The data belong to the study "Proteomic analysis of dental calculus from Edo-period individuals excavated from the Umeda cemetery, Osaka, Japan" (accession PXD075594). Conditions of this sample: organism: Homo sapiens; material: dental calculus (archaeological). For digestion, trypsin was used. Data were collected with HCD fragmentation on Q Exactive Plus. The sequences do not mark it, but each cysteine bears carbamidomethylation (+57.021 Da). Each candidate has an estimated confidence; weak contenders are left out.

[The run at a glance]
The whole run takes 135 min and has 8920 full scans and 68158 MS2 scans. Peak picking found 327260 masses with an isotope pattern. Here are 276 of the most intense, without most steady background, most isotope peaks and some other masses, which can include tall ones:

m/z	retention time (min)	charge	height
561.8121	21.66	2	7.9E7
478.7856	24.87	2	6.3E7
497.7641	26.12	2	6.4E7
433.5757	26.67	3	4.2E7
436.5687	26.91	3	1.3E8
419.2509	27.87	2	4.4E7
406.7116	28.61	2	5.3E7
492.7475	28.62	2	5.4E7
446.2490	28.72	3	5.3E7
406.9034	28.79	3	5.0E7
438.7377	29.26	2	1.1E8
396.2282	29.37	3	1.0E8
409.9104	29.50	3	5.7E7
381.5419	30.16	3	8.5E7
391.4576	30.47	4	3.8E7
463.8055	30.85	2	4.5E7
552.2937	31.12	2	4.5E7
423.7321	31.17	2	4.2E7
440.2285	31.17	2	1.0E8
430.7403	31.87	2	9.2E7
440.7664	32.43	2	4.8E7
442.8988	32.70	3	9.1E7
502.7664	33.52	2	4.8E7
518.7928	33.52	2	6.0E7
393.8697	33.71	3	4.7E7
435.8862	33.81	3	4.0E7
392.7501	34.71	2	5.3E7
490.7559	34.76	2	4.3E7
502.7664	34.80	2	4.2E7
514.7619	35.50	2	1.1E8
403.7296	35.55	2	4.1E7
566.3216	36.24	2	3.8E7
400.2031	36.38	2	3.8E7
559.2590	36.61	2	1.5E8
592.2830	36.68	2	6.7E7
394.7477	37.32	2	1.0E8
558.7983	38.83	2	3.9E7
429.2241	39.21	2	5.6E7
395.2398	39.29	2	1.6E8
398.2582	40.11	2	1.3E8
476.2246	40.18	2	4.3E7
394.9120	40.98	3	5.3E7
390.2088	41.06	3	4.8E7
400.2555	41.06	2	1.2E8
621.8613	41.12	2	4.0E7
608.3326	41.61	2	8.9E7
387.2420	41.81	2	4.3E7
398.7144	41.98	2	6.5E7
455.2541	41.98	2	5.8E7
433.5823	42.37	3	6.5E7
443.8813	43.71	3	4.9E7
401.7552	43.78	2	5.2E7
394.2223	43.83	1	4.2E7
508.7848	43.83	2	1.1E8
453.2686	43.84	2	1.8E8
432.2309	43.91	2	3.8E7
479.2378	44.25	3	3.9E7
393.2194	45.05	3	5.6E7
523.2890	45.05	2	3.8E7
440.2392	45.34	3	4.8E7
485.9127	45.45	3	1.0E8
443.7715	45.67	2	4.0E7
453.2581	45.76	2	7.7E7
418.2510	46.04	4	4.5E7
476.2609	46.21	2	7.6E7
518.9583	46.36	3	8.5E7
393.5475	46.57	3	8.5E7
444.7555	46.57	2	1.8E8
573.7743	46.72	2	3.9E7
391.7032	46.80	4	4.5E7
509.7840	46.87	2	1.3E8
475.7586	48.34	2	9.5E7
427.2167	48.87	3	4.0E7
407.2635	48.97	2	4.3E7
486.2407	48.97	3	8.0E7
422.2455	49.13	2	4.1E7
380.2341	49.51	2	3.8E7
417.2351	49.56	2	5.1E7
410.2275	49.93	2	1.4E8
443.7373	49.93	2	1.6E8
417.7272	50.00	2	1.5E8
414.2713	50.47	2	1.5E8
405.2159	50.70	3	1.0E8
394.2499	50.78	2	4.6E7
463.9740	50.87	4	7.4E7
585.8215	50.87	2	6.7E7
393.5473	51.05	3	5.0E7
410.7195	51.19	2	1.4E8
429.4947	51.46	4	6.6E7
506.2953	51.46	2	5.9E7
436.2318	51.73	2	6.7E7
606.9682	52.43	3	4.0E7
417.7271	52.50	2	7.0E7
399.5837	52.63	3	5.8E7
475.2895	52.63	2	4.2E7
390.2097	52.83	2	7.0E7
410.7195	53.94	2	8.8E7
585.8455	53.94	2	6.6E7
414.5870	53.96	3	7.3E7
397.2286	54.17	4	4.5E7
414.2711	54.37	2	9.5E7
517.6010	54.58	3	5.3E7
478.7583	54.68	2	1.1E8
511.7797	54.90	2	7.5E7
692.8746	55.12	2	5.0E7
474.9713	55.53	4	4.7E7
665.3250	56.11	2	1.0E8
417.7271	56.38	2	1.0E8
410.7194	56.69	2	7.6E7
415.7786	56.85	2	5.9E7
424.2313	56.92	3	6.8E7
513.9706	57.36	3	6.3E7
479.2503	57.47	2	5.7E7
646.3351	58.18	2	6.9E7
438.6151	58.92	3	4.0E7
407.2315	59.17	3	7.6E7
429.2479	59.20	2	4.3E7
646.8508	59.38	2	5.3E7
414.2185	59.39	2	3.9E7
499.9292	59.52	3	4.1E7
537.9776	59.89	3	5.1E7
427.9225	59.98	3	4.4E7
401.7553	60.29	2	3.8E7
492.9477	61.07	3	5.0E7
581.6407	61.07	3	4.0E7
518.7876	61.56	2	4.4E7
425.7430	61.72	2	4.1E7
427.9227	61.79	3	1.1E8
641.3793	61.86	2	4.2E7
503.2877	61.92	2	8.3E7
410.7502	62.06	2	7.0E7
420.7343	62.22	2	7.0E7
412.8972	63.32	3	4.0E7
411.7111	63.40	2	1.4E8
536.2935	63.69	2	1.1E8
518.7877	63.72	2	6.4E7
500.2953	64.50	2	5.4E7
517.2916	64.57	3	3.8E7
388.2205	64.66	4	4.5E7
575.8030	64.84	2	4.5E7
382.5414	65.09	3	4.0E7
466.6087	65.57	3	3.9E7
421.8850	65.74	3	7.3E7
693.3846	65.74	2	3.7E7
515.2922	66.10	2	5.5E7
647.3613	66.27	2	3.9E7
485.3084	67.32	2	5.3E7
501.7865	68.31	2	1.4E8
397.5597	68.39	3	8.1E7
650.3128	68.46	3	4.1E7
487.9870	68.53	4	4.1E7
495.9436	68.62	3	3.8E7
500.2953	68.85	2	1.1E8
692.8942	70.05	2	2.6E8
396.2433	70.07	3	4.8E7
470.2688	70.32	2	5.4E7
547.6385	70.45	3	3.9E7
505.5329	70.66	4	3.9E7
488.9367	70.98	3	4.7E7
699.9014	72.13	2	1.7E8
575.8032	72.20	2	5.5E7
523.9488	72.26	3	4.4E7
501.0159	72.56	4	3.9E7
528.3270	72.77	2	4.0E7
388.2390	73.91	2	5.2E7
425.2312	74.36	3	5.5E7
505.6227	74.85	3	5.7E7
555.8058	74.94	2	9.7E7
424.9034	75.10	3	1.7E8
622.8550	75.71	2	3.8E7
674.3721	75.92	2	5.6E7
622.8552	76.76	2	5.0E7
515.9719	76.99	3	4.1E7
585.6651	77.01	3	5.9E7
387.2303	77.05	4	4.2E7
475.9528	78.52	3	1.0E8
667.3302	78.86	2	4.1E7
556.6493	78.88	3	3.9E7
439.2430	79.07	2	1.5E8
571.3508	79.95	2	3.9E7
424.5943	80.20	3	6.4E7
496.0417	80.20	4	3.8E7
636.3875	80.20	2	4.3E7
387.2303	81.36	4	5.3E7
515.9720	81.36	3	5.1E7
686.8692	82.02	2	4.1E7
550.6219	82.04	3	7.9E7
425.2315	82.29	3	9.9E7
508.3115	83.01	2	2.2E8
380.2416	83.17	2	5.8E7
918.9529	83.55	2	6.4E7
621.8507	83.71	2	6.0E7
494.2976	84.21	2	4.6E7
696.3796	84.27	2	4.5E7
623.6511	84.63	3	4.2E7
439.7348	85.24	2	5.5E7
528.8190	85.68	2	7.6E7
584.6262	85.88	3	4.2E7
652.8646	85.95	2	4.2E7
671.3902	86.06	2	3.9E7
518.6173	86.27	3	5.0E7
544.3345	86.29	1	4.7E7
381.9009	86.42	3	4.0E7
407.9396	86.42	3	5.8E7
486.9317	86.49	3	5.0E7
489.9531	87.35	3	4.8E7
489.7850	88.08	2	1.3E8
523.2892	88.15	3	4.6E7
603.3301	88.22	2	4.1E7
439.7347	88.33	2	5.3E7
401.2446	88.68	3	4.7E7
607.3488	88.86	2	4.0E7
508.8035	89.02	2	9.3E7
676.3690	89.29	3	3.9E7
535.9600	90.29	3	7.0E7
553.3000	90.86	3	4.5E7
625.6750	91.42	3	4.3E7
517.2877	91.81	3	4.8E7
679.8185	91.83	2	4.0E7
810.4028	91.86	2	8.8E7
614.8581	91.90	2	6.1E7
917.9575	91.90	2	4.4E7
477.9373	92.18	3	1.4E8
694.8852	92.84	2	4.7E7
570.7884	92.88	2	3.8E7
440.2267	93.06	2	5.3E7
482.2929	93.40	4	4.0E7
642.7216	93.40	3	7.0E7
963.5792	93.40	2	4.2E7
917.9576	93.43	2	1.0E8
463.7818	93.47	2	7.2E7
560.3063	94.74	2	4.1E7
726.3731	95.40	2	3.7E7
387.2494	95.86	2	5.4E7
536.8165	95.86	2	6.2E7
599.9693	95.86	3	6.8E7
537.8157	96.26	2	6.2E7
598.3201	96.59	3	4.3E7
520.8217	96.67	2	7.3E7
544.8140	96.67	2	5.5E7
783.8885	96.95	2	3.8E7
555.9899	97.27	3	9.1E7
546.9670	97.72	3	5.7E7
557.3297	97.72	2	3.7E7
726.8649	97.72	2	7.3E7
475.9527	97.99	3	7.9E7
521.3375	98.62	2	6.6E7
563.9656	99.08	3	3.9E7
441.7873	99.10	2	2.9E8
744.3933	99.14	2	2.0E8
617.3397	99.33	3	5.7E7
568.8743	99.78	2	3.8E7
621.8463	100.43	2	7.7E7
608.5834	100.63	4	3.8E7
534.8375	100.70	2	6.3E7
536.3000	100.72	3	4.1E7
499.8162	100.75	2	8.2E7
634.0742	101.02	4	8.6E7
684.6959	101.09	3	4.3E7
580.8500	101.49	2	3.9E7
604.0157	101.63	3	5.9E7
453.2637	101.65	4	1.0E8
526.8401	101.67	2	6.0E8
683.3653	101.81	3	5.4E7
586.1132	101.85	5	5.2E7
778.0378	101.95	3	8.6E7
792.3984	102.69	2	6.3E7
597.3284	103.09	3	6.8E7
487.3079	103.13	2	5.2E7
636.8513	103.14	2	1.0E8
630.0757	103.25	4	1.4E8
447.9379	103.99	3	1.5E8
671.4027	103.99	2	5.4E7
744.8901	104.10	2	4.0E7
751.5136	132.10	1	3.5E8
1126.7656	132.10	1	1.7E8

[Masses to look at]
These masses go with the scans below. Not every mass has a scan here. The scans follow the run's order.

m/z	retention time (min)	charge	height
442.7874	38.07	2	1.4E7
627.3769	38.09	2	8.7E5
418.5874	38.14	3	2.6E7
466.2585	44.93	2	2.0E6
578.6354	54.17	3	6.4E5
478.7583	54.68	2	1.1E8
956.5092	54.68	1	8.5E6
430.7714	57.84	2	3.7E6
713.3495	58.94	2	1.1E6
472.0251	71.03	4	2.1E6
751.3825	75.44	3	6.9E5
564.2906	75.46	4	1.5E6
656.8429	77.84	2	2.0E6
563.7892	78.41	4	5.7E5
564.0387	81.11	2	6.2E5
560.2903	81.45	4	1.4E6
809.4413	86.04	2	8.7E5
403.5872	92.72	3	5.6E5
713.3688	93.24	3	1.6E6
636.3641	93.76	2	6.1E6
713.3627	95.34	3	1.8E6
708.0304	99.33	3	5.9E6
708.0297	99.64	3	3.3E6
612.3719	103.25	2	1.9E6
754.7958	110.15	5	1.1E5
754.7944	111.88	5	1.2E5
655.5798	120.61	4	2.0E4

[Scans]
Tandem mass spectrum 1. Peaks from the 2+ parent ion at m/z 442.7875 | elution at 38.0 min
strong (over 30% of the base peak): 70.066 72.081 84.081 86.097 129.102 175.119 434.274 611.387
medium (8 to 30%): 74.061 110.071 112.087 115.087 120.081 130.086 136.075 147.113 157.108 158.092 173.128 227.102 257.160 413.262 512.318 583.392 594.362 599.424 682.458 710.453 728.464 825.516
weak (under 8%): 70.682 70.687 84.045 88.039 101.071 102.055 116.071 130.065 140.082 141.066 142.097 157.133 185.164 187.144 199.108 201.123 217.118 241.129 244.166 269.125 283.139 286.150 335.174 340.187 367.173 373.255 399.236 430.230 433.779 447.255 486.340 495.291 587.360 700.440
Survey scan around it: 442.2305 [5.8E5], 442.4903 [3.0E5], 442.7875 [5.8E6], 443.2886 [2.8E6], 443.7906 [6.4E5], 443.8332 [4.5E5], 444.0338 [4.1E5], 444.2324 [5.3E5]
Assignments: V immonium = 72.081, y1 = 175.119, L/I immonium = 86.097, precursor-NH3++ = 434.274, b5 = 611.387, b4 = 512.318, y6 = 728.464, y1-NH3 = 158.092, b6 = 710.453, a6 = 682.458, R-NH3 immonium = 112.087, y5 = 599.424, y2-NH3 = 257.160, y1-H2O = 157.108, a5 = 583.392, b5-NH3 = 594.362, E immonium = 102.055, E-H2O immonium = 84.045, y4 = 486.340, b3 = 399.236, b4-NH3 = 495.291, b2-NH3 = 269.125, b2 = 286.150, y3 = 373.255, precursor-H2O++ = 433.779
Sequence: REILVVR (prob. 0.50); alternatively RELIVVR (prob. 0.50)
I/L variants: identical fragment masses.

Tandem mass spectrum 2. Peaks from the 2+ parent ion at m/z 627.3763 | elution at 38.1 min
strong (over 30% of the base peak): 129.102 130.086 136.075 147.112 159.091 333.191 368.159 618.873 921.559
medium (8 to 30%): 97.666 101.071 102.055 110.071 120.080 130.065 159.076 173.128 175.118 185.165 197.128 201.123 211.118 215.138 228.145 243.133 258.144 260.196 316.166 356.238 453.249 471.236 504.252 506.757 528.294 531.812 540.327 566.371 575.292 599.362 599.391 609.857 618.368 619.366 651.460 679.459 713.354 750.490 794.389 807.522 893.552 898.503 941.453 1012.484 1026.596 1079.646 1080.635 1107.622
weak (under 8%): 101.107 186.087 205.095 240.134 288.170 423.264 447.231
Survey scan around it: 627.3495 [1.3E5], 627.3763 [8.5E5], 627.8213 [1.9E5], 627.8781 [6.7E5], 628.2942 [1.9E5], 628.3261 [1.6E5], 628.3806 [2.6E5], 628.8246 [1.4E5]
Assignments: y1-H2O = 129.102, y1 = 147.112, W immonium = 159.091, b9 = 921.559, y1-NH3 = 130.086, y2 = 333.191, precursor-NH3++ = 618.873, a10 = 1079.646, b6 = 679.459, b2 = 228.145, y5 = 575.292, b2-NH3 = 211.118, b3 = 356.238, a6 = 651.460, b8 = 807.522, y8 = 898.503, y4 = 504.252, b7 = 750.490, y9 = 1026.596, b10 = 1107.622, precursor-H2O++ = 618.368, y2-NH3 = 316.166, b5 = 566.371, y3 = 447.231, K immonium = 101.107
Sequence: ARKPLIAGNWK (prob. 0.99)

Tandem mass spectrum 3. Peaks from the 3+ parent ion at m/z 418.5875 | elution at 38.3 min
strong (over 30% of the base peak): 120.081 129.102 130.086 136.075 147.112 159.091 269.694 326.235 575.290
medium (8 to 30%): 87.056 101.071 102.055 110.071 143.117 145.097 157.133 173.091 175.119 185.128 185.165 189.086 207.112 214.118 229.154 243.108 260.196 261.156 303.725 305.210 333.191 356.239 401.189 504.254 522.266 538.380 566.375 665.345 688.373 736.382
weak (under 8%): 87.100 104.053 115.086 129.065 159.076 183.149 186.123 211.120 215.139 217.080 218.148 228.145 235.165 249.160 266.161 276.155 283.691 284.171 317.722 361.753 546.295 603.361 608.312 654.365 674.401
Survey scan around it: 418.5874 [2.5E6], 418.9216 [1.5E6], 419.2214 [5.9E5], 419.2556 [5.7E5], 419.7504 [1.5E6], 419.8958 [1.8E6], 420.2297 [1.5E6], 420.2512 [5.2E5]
Same neutral mass as scan 2, in a different charge state and at about the same time. Recurring here: scan 2's b2, b3, b5, y1, y2, y4 and y5.
Assignments: y1-H2O = 129.102, y1 = 147.112, y5 = 575.290, W immonium = 159.091, y1-NH3 = 130.086, b5 = 566.375, y4 = 504.254, y2 = 333.191, y6 = 688.373, a5 = 538.380, b3 = 356.239, AGN internal = 243.108, N immonium = 87.056, b5++ = 283.691, b2 = 228.145, b2-NH3 = 211.120
Sequence: ARKPLIAGNWK (prob. 0.99)

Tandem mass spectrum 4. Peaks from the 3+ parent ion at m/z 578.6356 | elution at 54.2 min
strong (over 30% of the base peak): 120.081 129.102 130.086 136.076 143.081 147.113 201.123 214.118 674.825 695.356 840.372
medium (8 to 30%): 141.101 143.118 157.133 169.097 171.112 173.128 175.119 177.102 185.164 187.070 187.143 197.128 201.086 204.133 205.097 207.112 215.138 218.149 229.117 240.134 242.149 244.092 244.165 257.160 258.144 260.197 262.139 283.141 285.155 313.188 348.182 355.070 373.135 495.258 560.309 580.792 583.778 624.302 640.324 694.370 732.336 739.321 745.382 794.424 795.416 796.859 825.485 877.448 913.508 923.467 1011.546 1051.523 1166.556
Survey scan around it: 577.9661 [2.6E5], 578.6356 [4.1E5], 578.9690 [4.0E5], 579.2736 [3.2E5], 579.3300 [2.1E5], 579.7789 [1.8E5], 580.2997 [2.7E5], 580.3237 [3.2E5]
Assignments: y6 = 695.356, b2 = 143.081, b3 = 214.118, y1 = 175.119, b4 = 285.155, y11 = 1166.556, y7 = 794.424, AAV internal = 242.149, y11++ = 583.778, DGAE internal = 373.135, y10 = 1051.523, DGA internal = 244.092, y8 = 923.467, y12++ = 640.324, y6++ = 348.182, a4 = 257.160, AAAV internal = 313.188
Sequence: AAAAVALDGAEVPTGHQR (prob. 0.99)

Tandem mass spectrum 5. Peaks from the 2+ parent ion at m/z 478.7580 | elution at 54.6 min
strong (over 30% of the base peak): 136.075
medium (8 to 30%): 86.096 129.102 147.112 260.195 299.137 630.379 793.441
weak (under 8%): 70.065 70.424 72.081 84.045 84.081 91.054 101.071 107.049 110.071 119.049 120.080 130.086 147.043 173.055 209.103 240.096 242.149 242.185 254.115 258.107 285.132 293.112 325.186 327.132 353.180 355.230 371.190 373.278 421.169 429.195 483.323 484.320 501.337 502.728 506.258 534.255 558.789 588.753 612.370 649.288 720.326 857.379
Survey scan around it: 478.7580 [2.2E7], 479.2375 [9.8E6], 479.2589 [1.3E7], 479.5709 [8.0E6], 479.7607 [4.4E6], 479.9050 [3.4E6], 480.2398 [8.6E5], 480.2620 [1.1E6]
Assignments: Y immonium = 136.075, a2 = 299.137, y1 = 147.112, y5 = 630.379, y6 = 793.441, y2 = 260.195, L/I immonium = 86.096, y1-H2O = 129.102, y1-NH3 = 130.086, YEQ internal = 421.169, EQL internal = 371.190, K-NH3 immonium = 84.081, EQ internal = 258.107, EQL-H2O internal = 353.180, YEQL internal = 534.255, y3 = 373.278, y5-H2O = 612.370, Q immonium = 101.071, y4 = 501.337, EQ-H2O internal = 240.096, b2 = 327.132, YE internal = 293.112, QL internal = 242.149, y2-H2O = 242.185, QLI internal = 355.230, E-H2O immonium = 84.045, y4-H2O = 483.323
Sequence: YYEQLIK (prob. 0.99)

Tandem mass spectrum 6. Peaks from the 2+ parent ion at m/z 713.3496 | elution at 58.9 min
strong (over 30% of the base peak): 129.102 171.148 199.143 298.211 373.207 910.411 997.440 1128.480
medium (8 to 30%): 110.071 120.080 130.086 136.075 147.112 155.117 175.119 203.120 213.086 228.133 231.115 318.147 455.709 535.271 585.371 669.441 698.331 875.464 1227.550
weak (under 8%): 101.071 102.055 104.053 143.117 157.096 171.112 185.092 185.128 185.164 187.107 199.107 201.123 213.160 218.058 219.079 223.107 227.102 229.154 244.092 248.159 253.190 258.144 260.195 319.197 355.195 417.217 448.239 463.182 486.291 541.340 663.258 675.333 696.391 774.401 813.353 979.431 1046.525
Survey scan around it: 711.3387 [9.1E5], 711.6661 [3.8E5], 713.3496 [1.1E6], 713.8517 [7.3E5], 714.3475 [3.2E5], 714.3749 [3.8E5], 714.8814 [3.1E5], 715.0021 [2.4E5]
Assignments: b2 = 199.143, a2 = 171.148, y8 = 910.411, y9 = 997.440, y1-H2O = 129.102, b3 = 298.211, y10 = 1128.480, y1 = 147.112, Y immonium = 136.075, y11 = 1227.550, y6 = 698.331, VM-CO internal = 203.120, VM internal = 231.115, y5 = 535.271, y1-NH3 = 130.086, VMS internal = 318.147, y8++ = 455.709, PD internal = 213.086, y7 = 813.353, y3 = 319.197, E immonium = 102.055, y2 = 248.159, MS internal = 219.079, PDYSEA internal = 663.258, y9-H2O = 979.431, VVMS internal = 417.217, SP internal = 185.092, M immonium = 104.053, y4 = 448.239, SP-CO internal = 157.096, SPDY internal = 463.182
Sequence: VVVMSPDYSEATK (prob. 0.99)

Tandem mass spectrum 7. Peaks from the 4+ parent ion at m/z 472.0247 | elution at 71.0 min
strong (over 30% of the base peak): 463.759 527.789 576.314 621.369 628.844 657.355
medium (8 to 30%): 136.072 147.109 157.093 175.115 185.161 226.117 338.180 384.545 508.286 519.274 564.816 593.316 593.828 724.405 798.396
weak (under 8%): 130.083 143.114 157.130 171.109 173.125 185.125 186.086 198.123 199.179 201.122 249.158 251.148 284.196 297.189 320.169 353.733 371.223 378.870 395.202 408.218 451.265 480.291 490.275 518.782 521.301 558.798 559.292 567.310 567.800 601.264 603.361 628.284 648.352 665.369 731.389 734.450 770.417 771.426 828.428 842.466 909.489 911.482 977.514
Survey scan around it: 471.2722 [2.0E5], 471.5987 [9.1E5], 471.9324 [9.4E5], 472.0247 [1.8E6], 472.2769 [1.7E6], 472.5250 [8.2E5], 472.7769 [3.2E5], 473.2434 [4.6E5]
Assignments: y10++ = 576.314, y8++ = 463.759, y9++ = 527.789, b6 = 621.369, y10+++ = 384.545, b5 = 508.286, y9-NH3++ = 519.274, y6-NH3 = 724.405, b3 = 338.180, PQ internal = 226.117, b6-H2O = 603.361, y10-NH3++ = 567.800, y6++ = 371.223, y8-NH3 = 909.489, b2 = 201.122, a2 = 173.125, b7 = 734.450, a5 = 480.291, b4 = 451.265, b5-H2O = 490.275, SHLG internal = 395.202, y10-H2O++ = 567.310, y9-H2O++ = 518.782, b3-H2O = 320.169, QG internal = 186.086, PQ-CO internal = 198.123, HL internal = 251.148, LGL internal = 284.196
Sequence: ISHLGLLPQGQPERLAR (prob. 0.99)

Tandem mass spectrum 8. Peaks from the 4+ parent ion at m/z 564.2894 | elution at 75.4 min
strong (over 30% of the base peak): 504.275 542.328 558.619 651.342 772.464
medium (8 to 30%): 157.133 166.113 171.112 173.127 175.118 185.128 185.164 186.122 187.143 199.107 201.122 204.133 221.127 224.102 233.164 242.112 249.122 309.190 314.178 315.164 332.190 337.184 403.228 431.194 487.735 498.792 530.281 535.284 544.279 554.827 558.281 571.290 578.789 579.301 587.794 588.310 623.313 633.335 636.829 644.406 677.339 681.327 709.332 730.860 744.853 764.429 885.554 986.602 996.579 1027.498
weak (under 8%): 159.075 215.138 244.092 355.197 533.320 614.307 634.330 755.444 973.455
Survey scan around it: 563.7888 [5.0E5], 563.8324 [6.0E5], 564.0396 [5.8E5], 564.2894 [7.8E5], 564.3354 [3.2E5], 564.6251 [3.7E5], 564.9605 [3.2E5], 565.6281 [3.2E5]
Assignments: y6 = 651.342, y5 = 504.275, b15++ = 744.853, y4 = 403.228, b14++ = 709.332, b10++ = 544.279, y2 = 204.133, b12++ = 623.313, y7 = 764.429, y6-H2O = 633.335, y3 = 332.190, b11++ = 587.794, y3-NH3 = 315.164, b11-H2O++ = 578.789, b9++ = 487.735, y3-H2O = 314.178, b8++ = 431.194, y2-H2O = 186.122, b12-H2O++ = 614.307, AN(deam)G internal = 244.092
Sequence: KAGM(ox)ERGDLLSAN(deam)GAIFTAQGK selected as M+2 (prob. 0.90)

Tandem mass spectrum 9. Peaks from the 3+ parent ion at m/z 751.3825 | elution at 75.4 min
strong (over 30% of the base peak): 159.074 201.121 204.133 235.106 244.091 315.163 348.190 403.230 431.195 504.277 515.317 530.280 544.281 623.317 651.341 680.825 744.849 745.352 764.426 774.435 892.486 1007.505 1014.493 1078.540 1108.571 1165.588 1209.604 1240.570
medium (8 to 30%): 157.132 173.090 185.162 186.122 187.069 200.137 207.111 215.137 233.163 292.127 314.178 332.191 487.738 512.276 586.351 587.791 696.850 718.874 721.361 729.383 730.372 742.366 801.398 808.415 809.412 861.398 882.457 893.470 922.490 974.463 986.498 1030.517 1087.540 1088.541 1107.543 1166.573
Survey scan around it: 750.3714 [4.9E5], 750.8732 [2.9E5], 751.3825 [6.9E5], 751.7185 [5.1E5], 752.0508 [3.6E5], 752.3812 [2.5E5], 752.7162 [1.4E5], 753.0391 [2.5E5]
Assignments: y10 = 1007.505, y6 = 651.341, y2 = 204.133, y9 = 892.486, b8++ = 431.195, y5 = 504.277, b10++ = 544.281, y12 = 1165.588, y7 = 764.426, y11 = 1078.540, b15++ 13C = 745.352, b13++ = 680.825, y4 = 403.230, b15++ = 744.849, AN(deam)G internal = 244.091, b12++ = 623.317, y3-NH3 = 315.163, SA internal = 159.074, LS internal = 201.121, b9++ = 487.738, y3 = 332.191, b9 = 974.463, b10 13C = 1088.541, b10 = 1087.540, b16++ = 801.398, y2-H2O = 186.122, b8 = 861.398, b11++ = 587.791, TA internal = 173.090, y3-H2O = 314.178, AN(deam) internal = 187.069, b2 = 200.137
Sequence: KAGM(ox)ERGDLLSAN(deam)GAIFTAQGK (prob. 0.99)

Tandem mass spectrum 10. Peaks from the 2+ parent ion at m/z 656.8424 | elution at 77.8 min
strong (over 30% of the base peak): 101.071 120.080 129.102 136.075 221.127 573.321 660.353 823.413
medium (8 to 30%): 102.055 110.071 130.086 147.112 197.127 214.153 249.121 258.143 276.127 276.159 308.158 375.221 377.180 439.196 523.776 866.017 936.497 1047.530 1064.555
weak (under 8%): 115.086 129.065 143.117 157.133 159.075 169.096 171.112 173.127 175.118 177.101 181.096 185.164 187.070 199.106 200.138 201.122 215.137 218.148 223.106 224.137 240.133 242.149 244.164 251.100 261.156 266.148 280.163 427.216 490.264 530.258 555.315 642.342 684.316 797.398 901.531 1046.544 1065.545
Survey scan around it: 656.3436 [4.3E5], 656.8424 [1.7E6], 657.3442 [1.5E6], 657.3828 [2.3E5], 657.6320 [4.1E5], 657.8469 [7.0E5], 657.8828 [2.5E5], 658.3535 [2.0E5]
Assignments: a2 = 221.127, Q immonium = 101.071, y5 = 573.321, Y immonium = 136.075, y7 = 823.413, y1-H2O = 129.102, F immonium = 120.080, y6 = 660.353, y8 = 936.497, b2 = 249.121, y1 = 147.112, b3 = 377.180, y9-H2O++ = 523.776, y9-NH3 = 1047.530, y1-NH3 = 130.086, y9 = 1064.555, QL-CO internal = 214.153, y2-H2O = 258.143, y3 = 375.221, E immonium = 102.055, QL internal = 242.149, TV internal = 201.122, PTVE internal = 427.216, YS-CO internal = 223.106, PT-CO internal = 171.112, PT internal = 199.106, TV-CO internal = 173.127, y5-H2O = 555.315, b4 = 490.264, y9-H2O = 1046.544, PT-H2O internal = 181.096, y6-H2O = 642.342, YS internal = 251.100
Sequence: TFQLYSPTVEK (prob. 0.99)

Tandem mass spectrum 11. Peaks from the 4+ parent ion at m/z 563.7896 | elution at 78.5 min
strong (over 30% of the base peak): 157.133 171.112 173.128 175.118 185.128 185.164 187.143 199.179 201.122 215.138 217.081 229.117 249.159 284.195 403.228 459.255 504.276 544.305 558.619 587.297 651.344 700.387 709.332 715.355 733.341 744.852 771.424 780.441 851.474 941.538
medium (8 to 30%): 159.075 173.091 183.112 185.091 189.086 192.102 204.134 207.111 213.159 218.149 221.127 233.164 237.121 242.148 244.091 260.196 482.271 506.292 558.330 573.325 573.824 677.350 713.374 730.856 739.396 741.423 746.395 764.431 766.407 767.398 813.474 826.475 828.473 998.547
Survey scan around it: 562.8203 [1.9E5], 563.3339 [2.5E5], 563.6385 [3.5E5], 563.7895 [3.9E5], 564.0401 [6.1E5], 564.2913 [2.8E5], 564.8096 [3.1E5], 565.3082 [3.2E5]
Assignments: y6 = 651.344, b14++ = 709.332, y5 = 504.276, y4 = 403.228, b15++ = 744.852, y2 = 204.134, y7 = 764.431, b2-NH3 = 183.112
Sequence: KAGM(ox)ERGDLLSAN(deam)GAIFTAQGK (prob. 0.40); alternatively another sequence or form (prob. 0.60)

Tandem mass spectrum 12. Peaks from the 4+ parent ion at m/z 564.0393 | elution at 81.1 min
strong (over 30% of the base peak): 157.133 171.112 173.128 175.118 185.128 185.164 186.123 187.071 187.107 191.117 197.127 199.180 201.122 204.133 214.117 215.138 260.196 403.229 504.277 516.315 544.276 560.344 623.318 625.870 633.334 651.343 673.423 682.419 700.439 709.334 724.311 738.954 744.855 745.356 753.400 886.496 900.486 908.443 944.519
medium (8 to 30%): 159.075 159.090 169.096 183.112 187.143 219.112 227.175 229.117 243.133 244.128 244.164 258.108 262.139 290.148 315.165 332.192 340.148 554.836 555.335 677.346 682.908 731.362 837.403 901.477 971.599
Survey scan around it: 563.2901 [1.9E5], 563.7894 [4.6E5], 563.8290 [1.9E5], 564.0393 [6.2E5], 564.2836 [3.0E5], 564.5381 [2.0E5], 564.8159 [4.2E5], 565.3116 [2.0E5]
Assignments: y6 = 651.343, y2-H2O = 186.123, b14++ = 709.334, y5 = 504.277, b15++ 13C = 745.356, y6-H2O = 633.334, y4 = 403.229, b12++ = 623.318, y2-NH3 = 187.107, b15++ = 744.855, y2 = 204.133, b10++ = 544.276, b2-NH3 = 183.112, y5-NH3++ = 244.128, y3 = 332.192, y3-NH3 = 315.165
Sequence: KAGM(ox)ERGDLLSAN(deam)GAIFTAQGK selected as M+1 (prob. 0.90)

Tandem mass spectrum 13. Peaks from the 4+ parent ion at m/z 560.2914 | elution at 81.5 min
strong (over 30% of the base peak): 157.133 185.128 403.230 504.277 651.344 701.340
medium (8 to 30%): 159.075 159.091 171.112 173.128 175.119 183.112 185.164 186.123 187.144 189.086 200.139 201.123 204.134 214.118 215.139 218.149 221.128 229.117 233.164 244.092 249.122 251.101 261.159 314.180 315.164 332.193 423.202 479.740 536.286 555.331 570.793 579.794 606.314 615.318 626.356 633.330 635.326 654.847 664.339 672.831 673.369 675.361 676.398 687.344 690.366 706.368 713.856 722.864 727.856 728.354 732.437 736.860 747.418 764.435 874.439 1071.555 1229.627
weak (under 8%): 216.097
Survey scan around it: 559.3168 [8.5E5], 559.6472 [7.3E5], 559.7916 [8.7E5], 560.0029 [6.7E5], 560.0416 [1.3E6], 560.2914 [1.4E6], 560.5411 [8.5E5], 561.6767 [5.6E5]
Assignments: y6 = 651.344, y5 = 504.277, AI-CO internal = 157.133, AI internal = 185.128, b14++ = 701.340, y4 = 403.230, b15++ = 736.860, y2-H2O = 186.123, y2 = 204.134, b12++ = 615.318, LS internal = 201.123, b15-NH3++ = 728.354, IF-CO internal = 233.164, b10++ = 536.286, y7 = 764.435, y3-NH3 = 315.164, y6-H2O = 633.330, SA internal = 159.075, FT-CO internal = 221.128, b12 = 1229.627, b9++ = 479.740, b11++ = 579.794, y3 = 332.193, LS-CO internal = 173.128, y3-H2O = 314.180, b10 = 1071.555, FT internal = 249.122, b11-H2O++ = 570.793, b2-NH3 = 183.112, AN(deam)G internal = 244.092, b15-H2O++ = 727.856, DL internal = 229.117, b12-H2O++ = 606.314, b2 = 200.139, b13++ = 672.831, IF internal = 261.159, b8++ = 423.202
Sequence: KAGMERGDLLSAN(deam)GAIFTAQGK selected as M+2 (prob. 0.90)

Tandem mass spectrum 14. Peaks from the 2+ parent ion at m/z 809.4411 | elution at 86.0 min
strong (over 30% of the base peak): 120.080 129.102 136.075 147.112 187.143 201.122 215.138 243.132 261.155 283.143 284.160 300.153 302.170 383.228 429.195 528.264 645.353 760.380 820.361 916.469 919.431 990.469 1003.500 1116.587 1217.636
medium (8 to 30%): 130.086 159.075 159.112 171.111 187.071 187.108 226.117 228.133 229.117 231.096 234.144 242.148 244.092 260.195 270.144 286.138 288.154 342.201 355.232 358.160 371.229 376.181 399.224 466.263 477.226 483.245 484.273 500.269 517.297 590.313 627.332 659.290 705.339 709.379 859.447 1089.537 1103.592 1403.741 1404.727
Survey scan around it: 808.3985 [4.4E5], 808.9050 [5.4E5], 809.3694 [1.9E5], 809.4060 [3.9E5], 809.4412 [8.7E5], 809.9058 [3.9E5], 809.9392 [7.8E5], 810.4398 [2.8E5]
Assignments: a2 = 187.143, y10 = 1003.500, y7 = 760.380, y1-H2O = 129.102, b2 = 215.138, y6 = 645.353, y9 = 916.469, b3-H2O = 284.160, y1 = 147.112, y12 = 1217.636, y11 = 1116.587, IS internal = 201.122, b4-H2O = 383.228, b3 = 302.170, y1-NH3 = 130.086, y8 = 859.447, SVT-H2O internal = 270.144, y14 = 1403.741, DGA internal = 244.092, SV internal = 187.108, SVT internal = 288.154, SV-CO internal = 159.112, y2 = 260.195, y3-NH3 = 371.229, y4 = 517.297, y4-NH3 = 500.269, QI internal = 242.148, b5-H2O = 484.273
Sequence: TISVTLSGVDGAEQIK (prob. 0.99)

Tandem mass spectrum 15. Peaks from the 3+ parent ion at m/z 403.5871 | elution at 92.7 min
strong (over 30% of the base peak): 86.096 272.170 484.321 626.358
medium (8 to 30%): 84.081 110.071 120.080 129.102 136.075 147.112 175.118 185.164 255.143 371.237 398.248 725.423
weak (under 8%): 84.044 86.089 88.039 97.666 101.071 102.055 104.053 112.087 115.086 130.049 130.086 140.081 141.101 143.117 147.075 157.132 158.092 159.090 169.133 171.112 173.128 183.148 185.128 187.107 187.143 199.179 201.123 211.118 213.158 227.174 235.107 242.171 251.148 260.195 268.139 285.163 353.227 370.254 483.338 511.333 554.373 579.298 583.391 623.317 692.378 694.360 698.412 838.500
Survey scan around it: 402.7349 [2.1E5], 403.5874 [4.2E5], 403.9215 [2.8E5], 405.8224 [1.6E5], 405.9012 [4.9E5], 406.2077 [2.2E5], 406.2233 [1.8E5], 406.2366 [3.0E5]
Assignments: L/I immonium = 86.096, b6 = 626.358, y4 = 484.321, y2 = 272.170, y3 = 371.237, y1 = 175.118, b4 = 398.248, VL-CO internal = 185.164, y2-NH3 = 255.143, b7 = 725.423, LI-CO internal = 199.179, b5 = 511.333, y5 = 583.391, GL-CO internal = 143.117, VL internal = 213.158, a4 = 370.254, y6 = 698.412, R-NH3 immonium = 112.087, b2-NH3 = 211.118, D immonium = 88.039, b8 = 838.500, a5 = 483.338, GL internal = 171.112, y1-NH3 = 158.092, b3-NH3 = 268.139, LI internal = 227.174, y3-H2O = 353.227, b3 = 285.163
Sequence: ARGLIDVLVPR (prob. 0.99)

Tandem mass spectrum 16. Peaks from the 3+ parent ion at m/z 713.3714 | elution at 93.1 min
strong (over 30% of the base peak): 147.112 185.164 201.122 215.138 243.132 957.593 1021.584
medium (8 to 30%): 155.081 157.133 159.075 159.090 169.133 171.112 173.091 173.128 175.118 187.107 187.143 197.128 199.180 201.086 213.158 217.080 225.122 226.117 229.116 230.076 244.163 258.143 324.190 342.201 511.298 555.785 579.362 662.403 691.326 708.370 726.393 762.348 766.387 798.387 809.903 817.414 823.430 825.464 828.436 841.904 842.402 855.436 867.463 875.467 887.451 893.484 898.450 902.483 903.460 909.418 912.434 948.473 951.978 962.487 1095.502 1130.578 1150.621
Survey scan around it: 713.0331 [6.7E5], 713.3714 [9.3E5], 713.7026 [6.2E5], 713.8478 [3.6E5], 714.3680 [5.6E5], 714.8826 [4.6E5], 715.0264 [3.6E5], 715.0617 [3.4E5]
Assignments: a2 = 215.138, b2 = 243.132, y8 = 1021.584, y1 = 147.112, y14++ 13C = 842.402, y14++ = 841.904, b3 = 342.201, y5 = 726.393, b3-H2O = 324.190, y13++ = 798.387, y14-CH4SO++ = 809.903, y6 = 825.464, y15++ = 898.450, y9 = 1150.621, b2-H2O = 225.122, y8++ = 511.298, y13-CH4SO++ = 766.387, y4 = 579.362
Sequence: EIVLSSENDEPVVM(ox)YLRK selected as M+1 (prob. 0.90)

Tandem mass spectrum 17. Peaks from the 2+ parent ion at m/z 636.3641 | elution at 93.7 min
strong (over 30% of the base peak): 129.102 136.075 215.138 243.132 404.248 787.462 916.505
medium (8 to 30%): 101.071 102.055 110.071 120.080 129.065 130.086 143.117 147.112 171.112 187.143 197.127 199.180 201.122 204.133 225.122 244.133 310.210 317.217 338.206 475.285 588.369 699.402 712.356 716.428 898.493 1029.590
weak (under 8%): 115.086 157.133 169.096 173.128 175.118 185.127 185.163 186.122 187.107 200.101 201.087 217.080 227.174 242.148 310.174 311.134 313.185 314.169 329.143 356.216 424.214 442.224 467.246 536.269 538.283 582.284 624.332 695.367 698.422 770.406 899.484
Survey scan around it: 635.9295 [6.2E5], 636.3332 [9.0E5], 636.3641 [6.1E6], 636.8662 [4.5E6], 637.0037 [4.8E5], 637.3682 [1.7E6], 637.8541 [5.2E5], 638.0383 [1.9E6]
Assignments: a2 = 215.138, b2 = 243.132, y9 = 916.505, y1-H2O = 129.102, y8 = 787.462, y4 = 404.248, y5 = 475.285, y2 = 204.133, y6 = 588.369, y1 = 147.112, y10 = 1029.590, LG-CO internal = 143.117, a1 = 102.055, y7 = 716.428, b3-H2O = 338.206, b2-H2O = 225.122, LG internal = 171.112, y7-NH3 = 699.402, y3 = 317.217, y1-NH3 = 130.086, SL internal = 201.122, Q immonium = 101.071, y9-H2O = 898.493, LI-CO internal = 199.180, SL-CO internal = 173.128, b4-H2O = 467.246, IEA internal = 314.169, EAQ-H2O internal = 311.134, EAQ internal = 329.143, y2-H2O = 186.122, y2-NH3 = 187.107, y9-NH3 = 899.484, AQ internal = 200.101, EA internal = 201.087, AQL internal = 313.185, LA-CO internal = 157.133, IEAQ internal = 442.224, b3 = 356.216, LI internal = 227.174, LA internal = 185.127, b5-H2O = 538.283, QL internal = 242.148, y7-H2O = 698.422
Sequence: ELIEAQLASLGK (prob. 0.99)

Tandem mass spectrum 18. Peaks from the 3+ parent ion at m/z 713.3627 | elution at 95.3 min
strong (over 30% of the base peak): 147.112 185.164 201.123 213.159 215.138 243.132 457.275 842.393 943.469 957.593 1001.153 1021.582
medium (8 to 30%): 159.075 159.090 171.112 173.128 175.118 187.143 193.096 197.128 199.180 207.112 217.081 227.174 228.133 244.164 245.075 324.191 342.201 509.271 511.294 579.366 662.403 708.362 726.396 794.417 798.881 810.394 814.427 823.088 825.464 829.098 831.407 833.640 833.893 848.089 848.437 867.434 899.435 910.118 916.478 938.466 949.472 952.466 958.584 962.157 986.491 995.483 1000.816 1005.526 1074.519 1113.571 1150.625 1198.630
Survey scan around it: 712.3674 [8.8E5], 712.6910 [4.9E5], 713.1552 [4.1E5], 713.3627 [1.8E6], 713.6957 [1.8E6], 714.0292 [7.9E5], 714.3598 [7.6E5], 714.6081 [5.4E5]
Assignments: a2 = 215.138, y8 = 1021.582, b2 = 243.132, y1 = 147.112, y14++ = 842.393, b3 = 342.201, y5 = 726.396, y14-CH4SO++ = 810.394, y14-NH3++ = 833.893, y13++ = 798.881, y6 = 825.464, y9 = 1150.625, y8++ = 511.294, b3-H2O = 324.191, y4 = 579.366
Sequence: EIVLSSEN(deam)DEPVVM(ox)YLRK (prob. 0.90)

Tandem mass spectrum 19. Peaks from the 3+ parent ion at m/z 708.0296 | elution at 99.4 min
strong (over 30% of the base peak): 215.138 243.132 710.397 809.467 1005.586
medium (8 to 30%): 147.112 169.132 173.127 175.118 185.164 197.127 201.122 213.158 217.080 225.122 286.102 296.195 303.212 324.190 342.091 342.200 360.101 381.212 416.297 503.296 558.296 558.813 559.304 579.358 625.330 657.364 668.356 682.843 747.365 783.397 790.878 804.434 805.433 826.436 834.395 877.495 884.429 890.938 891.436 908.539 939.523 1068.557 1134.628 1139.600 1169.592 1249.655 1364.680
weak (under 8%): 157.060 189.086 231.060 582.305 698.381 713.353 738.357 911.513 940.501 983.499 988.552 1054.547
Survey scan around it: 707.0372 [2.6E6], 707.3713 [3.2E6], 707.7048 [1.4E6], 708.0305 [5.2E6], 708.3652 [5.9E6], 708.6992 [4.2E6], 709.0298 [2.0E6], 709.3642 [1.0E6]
Compared with scan 18, this peptide measures about 16.00 Da lighter. Shared peaks include scan 18's b2, b3, y1 and y4. Moved by the same mass, divided by the ion's charge: scan 18's y5 to 710.397, y6 to 809.467, y8 to 1005.586, y8++ to 503.296, y9 to 1134.628.
Assignments: a2 = 215.138, y8 = 1005.586, b2 = 243.132, y5 = 710.397, y6 = 809.467, y11 = 1364.680, IV-CO internal = 185.164, y9 = 1134.628, y4 = 579.358, b3 = 342.200, y14++ = 834.395, PV internal = 197.127, b3-H2O = 324.190, y11++ = 682.843, y8++ = 503.296, LS internal = 201.122, IV internal = 213.158, y13++ = 790.878, y1 = 147.112, b2-H2O = 225.122, y15++ 13C = 891.436, y10 = 1249.655, y9-NH3++ = 559.304, PVV internal = 296.195, SE internal = 217.080, EN(deam)D internal = 360.101, y10++ = 625.330, LS-CO internal = 173.127, y12++ = 747.365, EN(deam)D-H2O internal = 342.091, y15++ = 890.938, y3 = 416.297, y7 = 908.539, PV-CO internal = 169.132, y2 = 303.212, y9-H2O++ = 558.813, N(deam)D internal = 231.060, y8-NH3 = 988.552, y12-H2O++ = 738.357, SE-CO internal = 189.086
Sequence: EIVLSSEN(deam)DEPVVMYLRK (prob. 0.99)

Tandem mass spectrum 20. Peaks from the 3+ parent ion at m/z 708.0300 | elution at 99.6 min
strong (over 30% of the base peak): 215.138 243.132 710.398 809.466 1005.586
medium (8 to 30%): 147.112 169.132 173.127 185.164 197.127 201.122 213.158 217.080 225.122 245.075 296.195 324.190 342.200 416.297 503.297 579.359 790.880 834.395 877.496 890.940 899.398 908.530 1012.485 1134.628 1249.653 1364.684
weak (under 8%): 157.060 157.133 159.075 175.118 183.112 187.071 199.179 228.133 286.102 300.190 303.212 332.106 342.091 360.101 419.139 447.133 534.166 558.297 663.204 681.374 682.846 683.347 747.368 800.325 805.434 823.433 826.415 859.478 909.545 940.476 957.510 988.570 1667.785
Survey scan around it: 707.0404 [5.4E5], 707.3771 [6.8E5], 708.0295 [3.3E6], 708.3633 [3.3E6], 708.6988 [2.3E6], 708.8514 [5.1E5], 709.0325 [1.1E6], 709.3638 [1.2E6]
The same precursor as scan 19 and at about the same time. The peaks in common include scan 19's y9, y10, y11, y11++, y12++, y13++, y14++ and y15++.
Assignments: y8 = 1005.586, a2 = 215.138, b2 = 243.132, y5 = 710.398, y6 = 809.466, IV-CO internal = 185.164, y14++ = 834.395, y4 = 579.359, PV internal = 197.127, b3 = 342.200, y9 = 1134.628, b3-H2O = 324.190, IV internal = 213.158, LS internal = 201.122, y11 = 1364.684, y10 = 1249.653, y13++ = 790.880, PVV internal = 296.195, y8++ = 503.297, y1 = 147.112, y7 = 908.530, b2-H2O = 225.122, SE internal = 217.080, y15++ = 890.940, PV-CO internal = 169.132, LS-CO internal = 173.127, y3 = 416.297, EN(deam) internal = 245.075, EN(deam)D internal = 360.101, SEN(deam)D internal = 447.133, SEN(deam) internal = 332.106, y12++ = 747.368, y2 = 303.212, y16++ = 940.476, y11++ 13C = 683.347, y14 = 1667.785, LS-H2O internal = 183.112, SSEN(deam) internal = 419.139, VLS internal = 300.190, y11++ = 682.846, EN(deam)D-H2O internal = 342.091
Sequence: EIVLSSEN(deam)DEPVVMYLRK (prob. 0.99)

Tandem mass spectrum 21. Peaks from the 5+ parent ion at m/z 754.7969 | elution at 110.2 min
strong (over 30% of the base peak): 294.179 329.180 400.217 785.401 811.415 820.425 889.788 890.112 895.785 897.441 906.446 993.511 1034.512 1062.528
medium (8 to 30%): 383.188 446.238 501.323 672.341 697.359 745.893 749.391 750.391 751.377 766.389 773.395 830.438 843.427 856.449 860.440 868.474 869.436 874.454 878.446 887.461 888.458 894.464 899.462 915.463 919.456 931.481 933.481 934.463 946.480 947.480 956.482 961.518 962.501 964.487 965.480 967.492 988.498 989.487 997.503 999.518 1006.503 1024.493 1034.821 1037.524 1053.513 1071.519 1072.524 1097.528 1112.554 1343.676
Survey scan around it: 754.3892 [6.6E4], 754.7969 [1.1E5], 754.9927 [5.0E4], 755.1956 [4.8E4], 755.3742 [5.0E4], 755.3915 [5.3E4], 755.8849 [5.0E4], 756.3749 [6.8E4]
Assignments: y24+++ = 895.785, y16-H2O++ = 897.441, y14-H2O++ = 811.415, b3 = 329.180, y16++ = 906.446, y14++ = 820.425, b4 = 400.217, y27+++ = 999.518, y18++ = 1006.503, y18-H2O++ = 997.503, y12-H2O++ = 697.359, y25+++ = 933.481, b4-NH3 = 383.188, PGYK internal = 446.238, y4 = 501.323
Sequence: TNLAMLQPTIPGYKVETVGDDIAWMRPGPDGRLR selected as M+2 (prob. 0.85); alternatively another sequence or form (prob. 0.15)

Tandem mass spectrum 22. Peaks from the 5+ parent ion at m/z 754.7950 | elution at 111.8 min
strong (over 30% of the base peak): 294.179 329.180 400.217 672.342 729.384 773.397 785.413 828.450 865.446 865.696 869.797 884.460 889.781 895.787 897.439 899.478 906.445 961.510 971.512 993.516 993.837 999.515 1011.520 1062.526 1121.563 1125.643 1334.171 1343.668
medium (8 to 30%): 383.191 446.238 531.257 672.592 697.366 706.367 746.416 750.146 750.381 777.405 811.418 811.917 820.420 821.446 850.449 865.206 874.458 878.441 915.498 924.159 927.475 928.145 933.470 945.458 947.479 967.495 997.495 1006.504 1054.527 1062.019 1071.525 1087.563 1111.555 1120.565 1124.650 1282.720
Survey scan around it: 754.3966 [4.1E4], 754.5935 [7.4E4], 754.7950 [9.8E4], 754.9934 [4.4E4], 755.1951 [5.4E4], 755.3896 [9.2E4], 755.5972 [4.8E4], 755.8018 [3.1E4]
Assignments: y24+++ = 895.787, b3 = 329.180, y16-H2O++ = 897.439, y27+++ = 999.515, y19-NH3++ = 1062.526, y16++ = 906.445, b4 = 400.217, y24-H2O++ = 1334.171, y14-NH3++ = 811.917, y12-H2O++ = 697.366, y12++ = 706.367, y18++ = 1006.504, y17-NH3++ = 947.479, y14++ = 820.420, y14-H2O++ = 811.418, y8-NH3 = 850.449, y18-H2O++ = 997.495, y19-H2O++ = 1062.019, y25+++ = 933.470, y20++ = 1120.565, b4-NH3 = 383.191, b5 = 531.257, PGYK internal = 446.238, y20-H2O++ = 1111.555
Sequence: TNLAMLQPTIPGYKVETVGDDIAWMRPGPDGRLR selected as M+2 (prob. 0.90)

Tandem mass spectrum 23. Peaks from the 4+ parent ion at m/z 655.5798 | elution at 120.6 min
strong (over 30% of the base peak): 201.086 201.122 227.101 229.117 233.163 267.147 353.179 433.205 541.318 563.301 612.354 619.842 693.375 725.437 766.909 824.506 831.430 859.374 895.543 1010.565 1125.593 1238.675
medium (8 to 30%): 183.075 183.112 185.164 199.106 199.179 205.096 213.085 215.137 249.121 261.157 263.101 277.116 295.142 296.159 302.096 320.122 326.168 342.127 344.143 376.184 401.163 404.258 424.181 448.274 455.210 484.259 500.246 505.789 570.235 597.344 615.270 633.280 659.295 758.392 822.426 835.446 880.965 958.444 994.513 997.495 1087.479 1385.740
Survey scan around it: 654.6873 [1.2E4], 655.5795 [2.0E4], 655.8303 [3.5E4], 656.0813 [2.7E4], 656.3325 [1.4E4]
Assignments: -
Sequence: not identified

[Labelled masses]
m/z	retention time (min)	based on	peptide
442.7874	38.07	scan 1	REILVVR (I or L uncertain)
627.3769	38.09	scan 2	ARKPLIAGNWK
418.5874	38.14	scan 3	ARKPLIAGNWK
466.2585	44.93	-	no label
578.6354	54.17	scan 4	AAAAVALDGAEVPTGHQR
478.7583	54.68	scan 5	YYEQLIK
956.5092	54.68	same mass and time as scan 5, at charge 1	YYEQLIK
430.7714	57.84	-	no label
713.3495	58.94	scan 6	VVVMSPDYSEATK
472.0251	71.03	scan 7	ISHLGLLPQGQPERLAR
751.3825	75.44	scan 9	KAGM(ox)ERGDLLSAN(deam)GAIFTAQGK
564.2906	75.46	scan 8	KAGM(ox)ERGDLLSAN(deam)GAIFTAQGK selected as M+2
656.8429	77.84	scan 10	TFQLYSPTVEK
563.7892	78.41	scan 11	KAGM(ox)ERGDLLSAN(deam)GAIFTAQGK (only a guess)
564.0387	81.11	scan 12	KAGM(ox)ERGDLLSAN(deam)GAIFTAQGK selected as M+1
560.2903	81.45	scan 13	KAGMERGDLLSAN(deam)GAIFTAQGK selected as M+2
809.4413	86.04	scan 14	TISVTLSGVDGAEQIK
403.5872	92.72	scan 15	ARGLIDVLVPR
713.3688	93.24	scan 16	EIVLSSENDEPVVM(ox)YLRK selected as M+1
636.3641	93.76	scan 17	ELIEAQLASLGK
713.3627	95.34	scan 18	EIVLSSEN(deam)DEPVVM(ox)YLRK
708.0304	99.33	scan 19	EIVLSSEN(deam)DEPVVMYLRK
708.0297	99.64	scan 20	EIVLSSEN(deam)DEPVVMYLRK
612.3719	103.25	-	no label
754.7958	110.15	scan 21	TNLAMLQPTIPGYKVETVGDDIAWMRPGPDGRLR selected as M+2
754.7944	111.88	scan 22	TNLAMLQPTIPGYKVETVGDDIAWMRPGPDGRLR selected as M+2
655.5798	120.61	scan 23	no label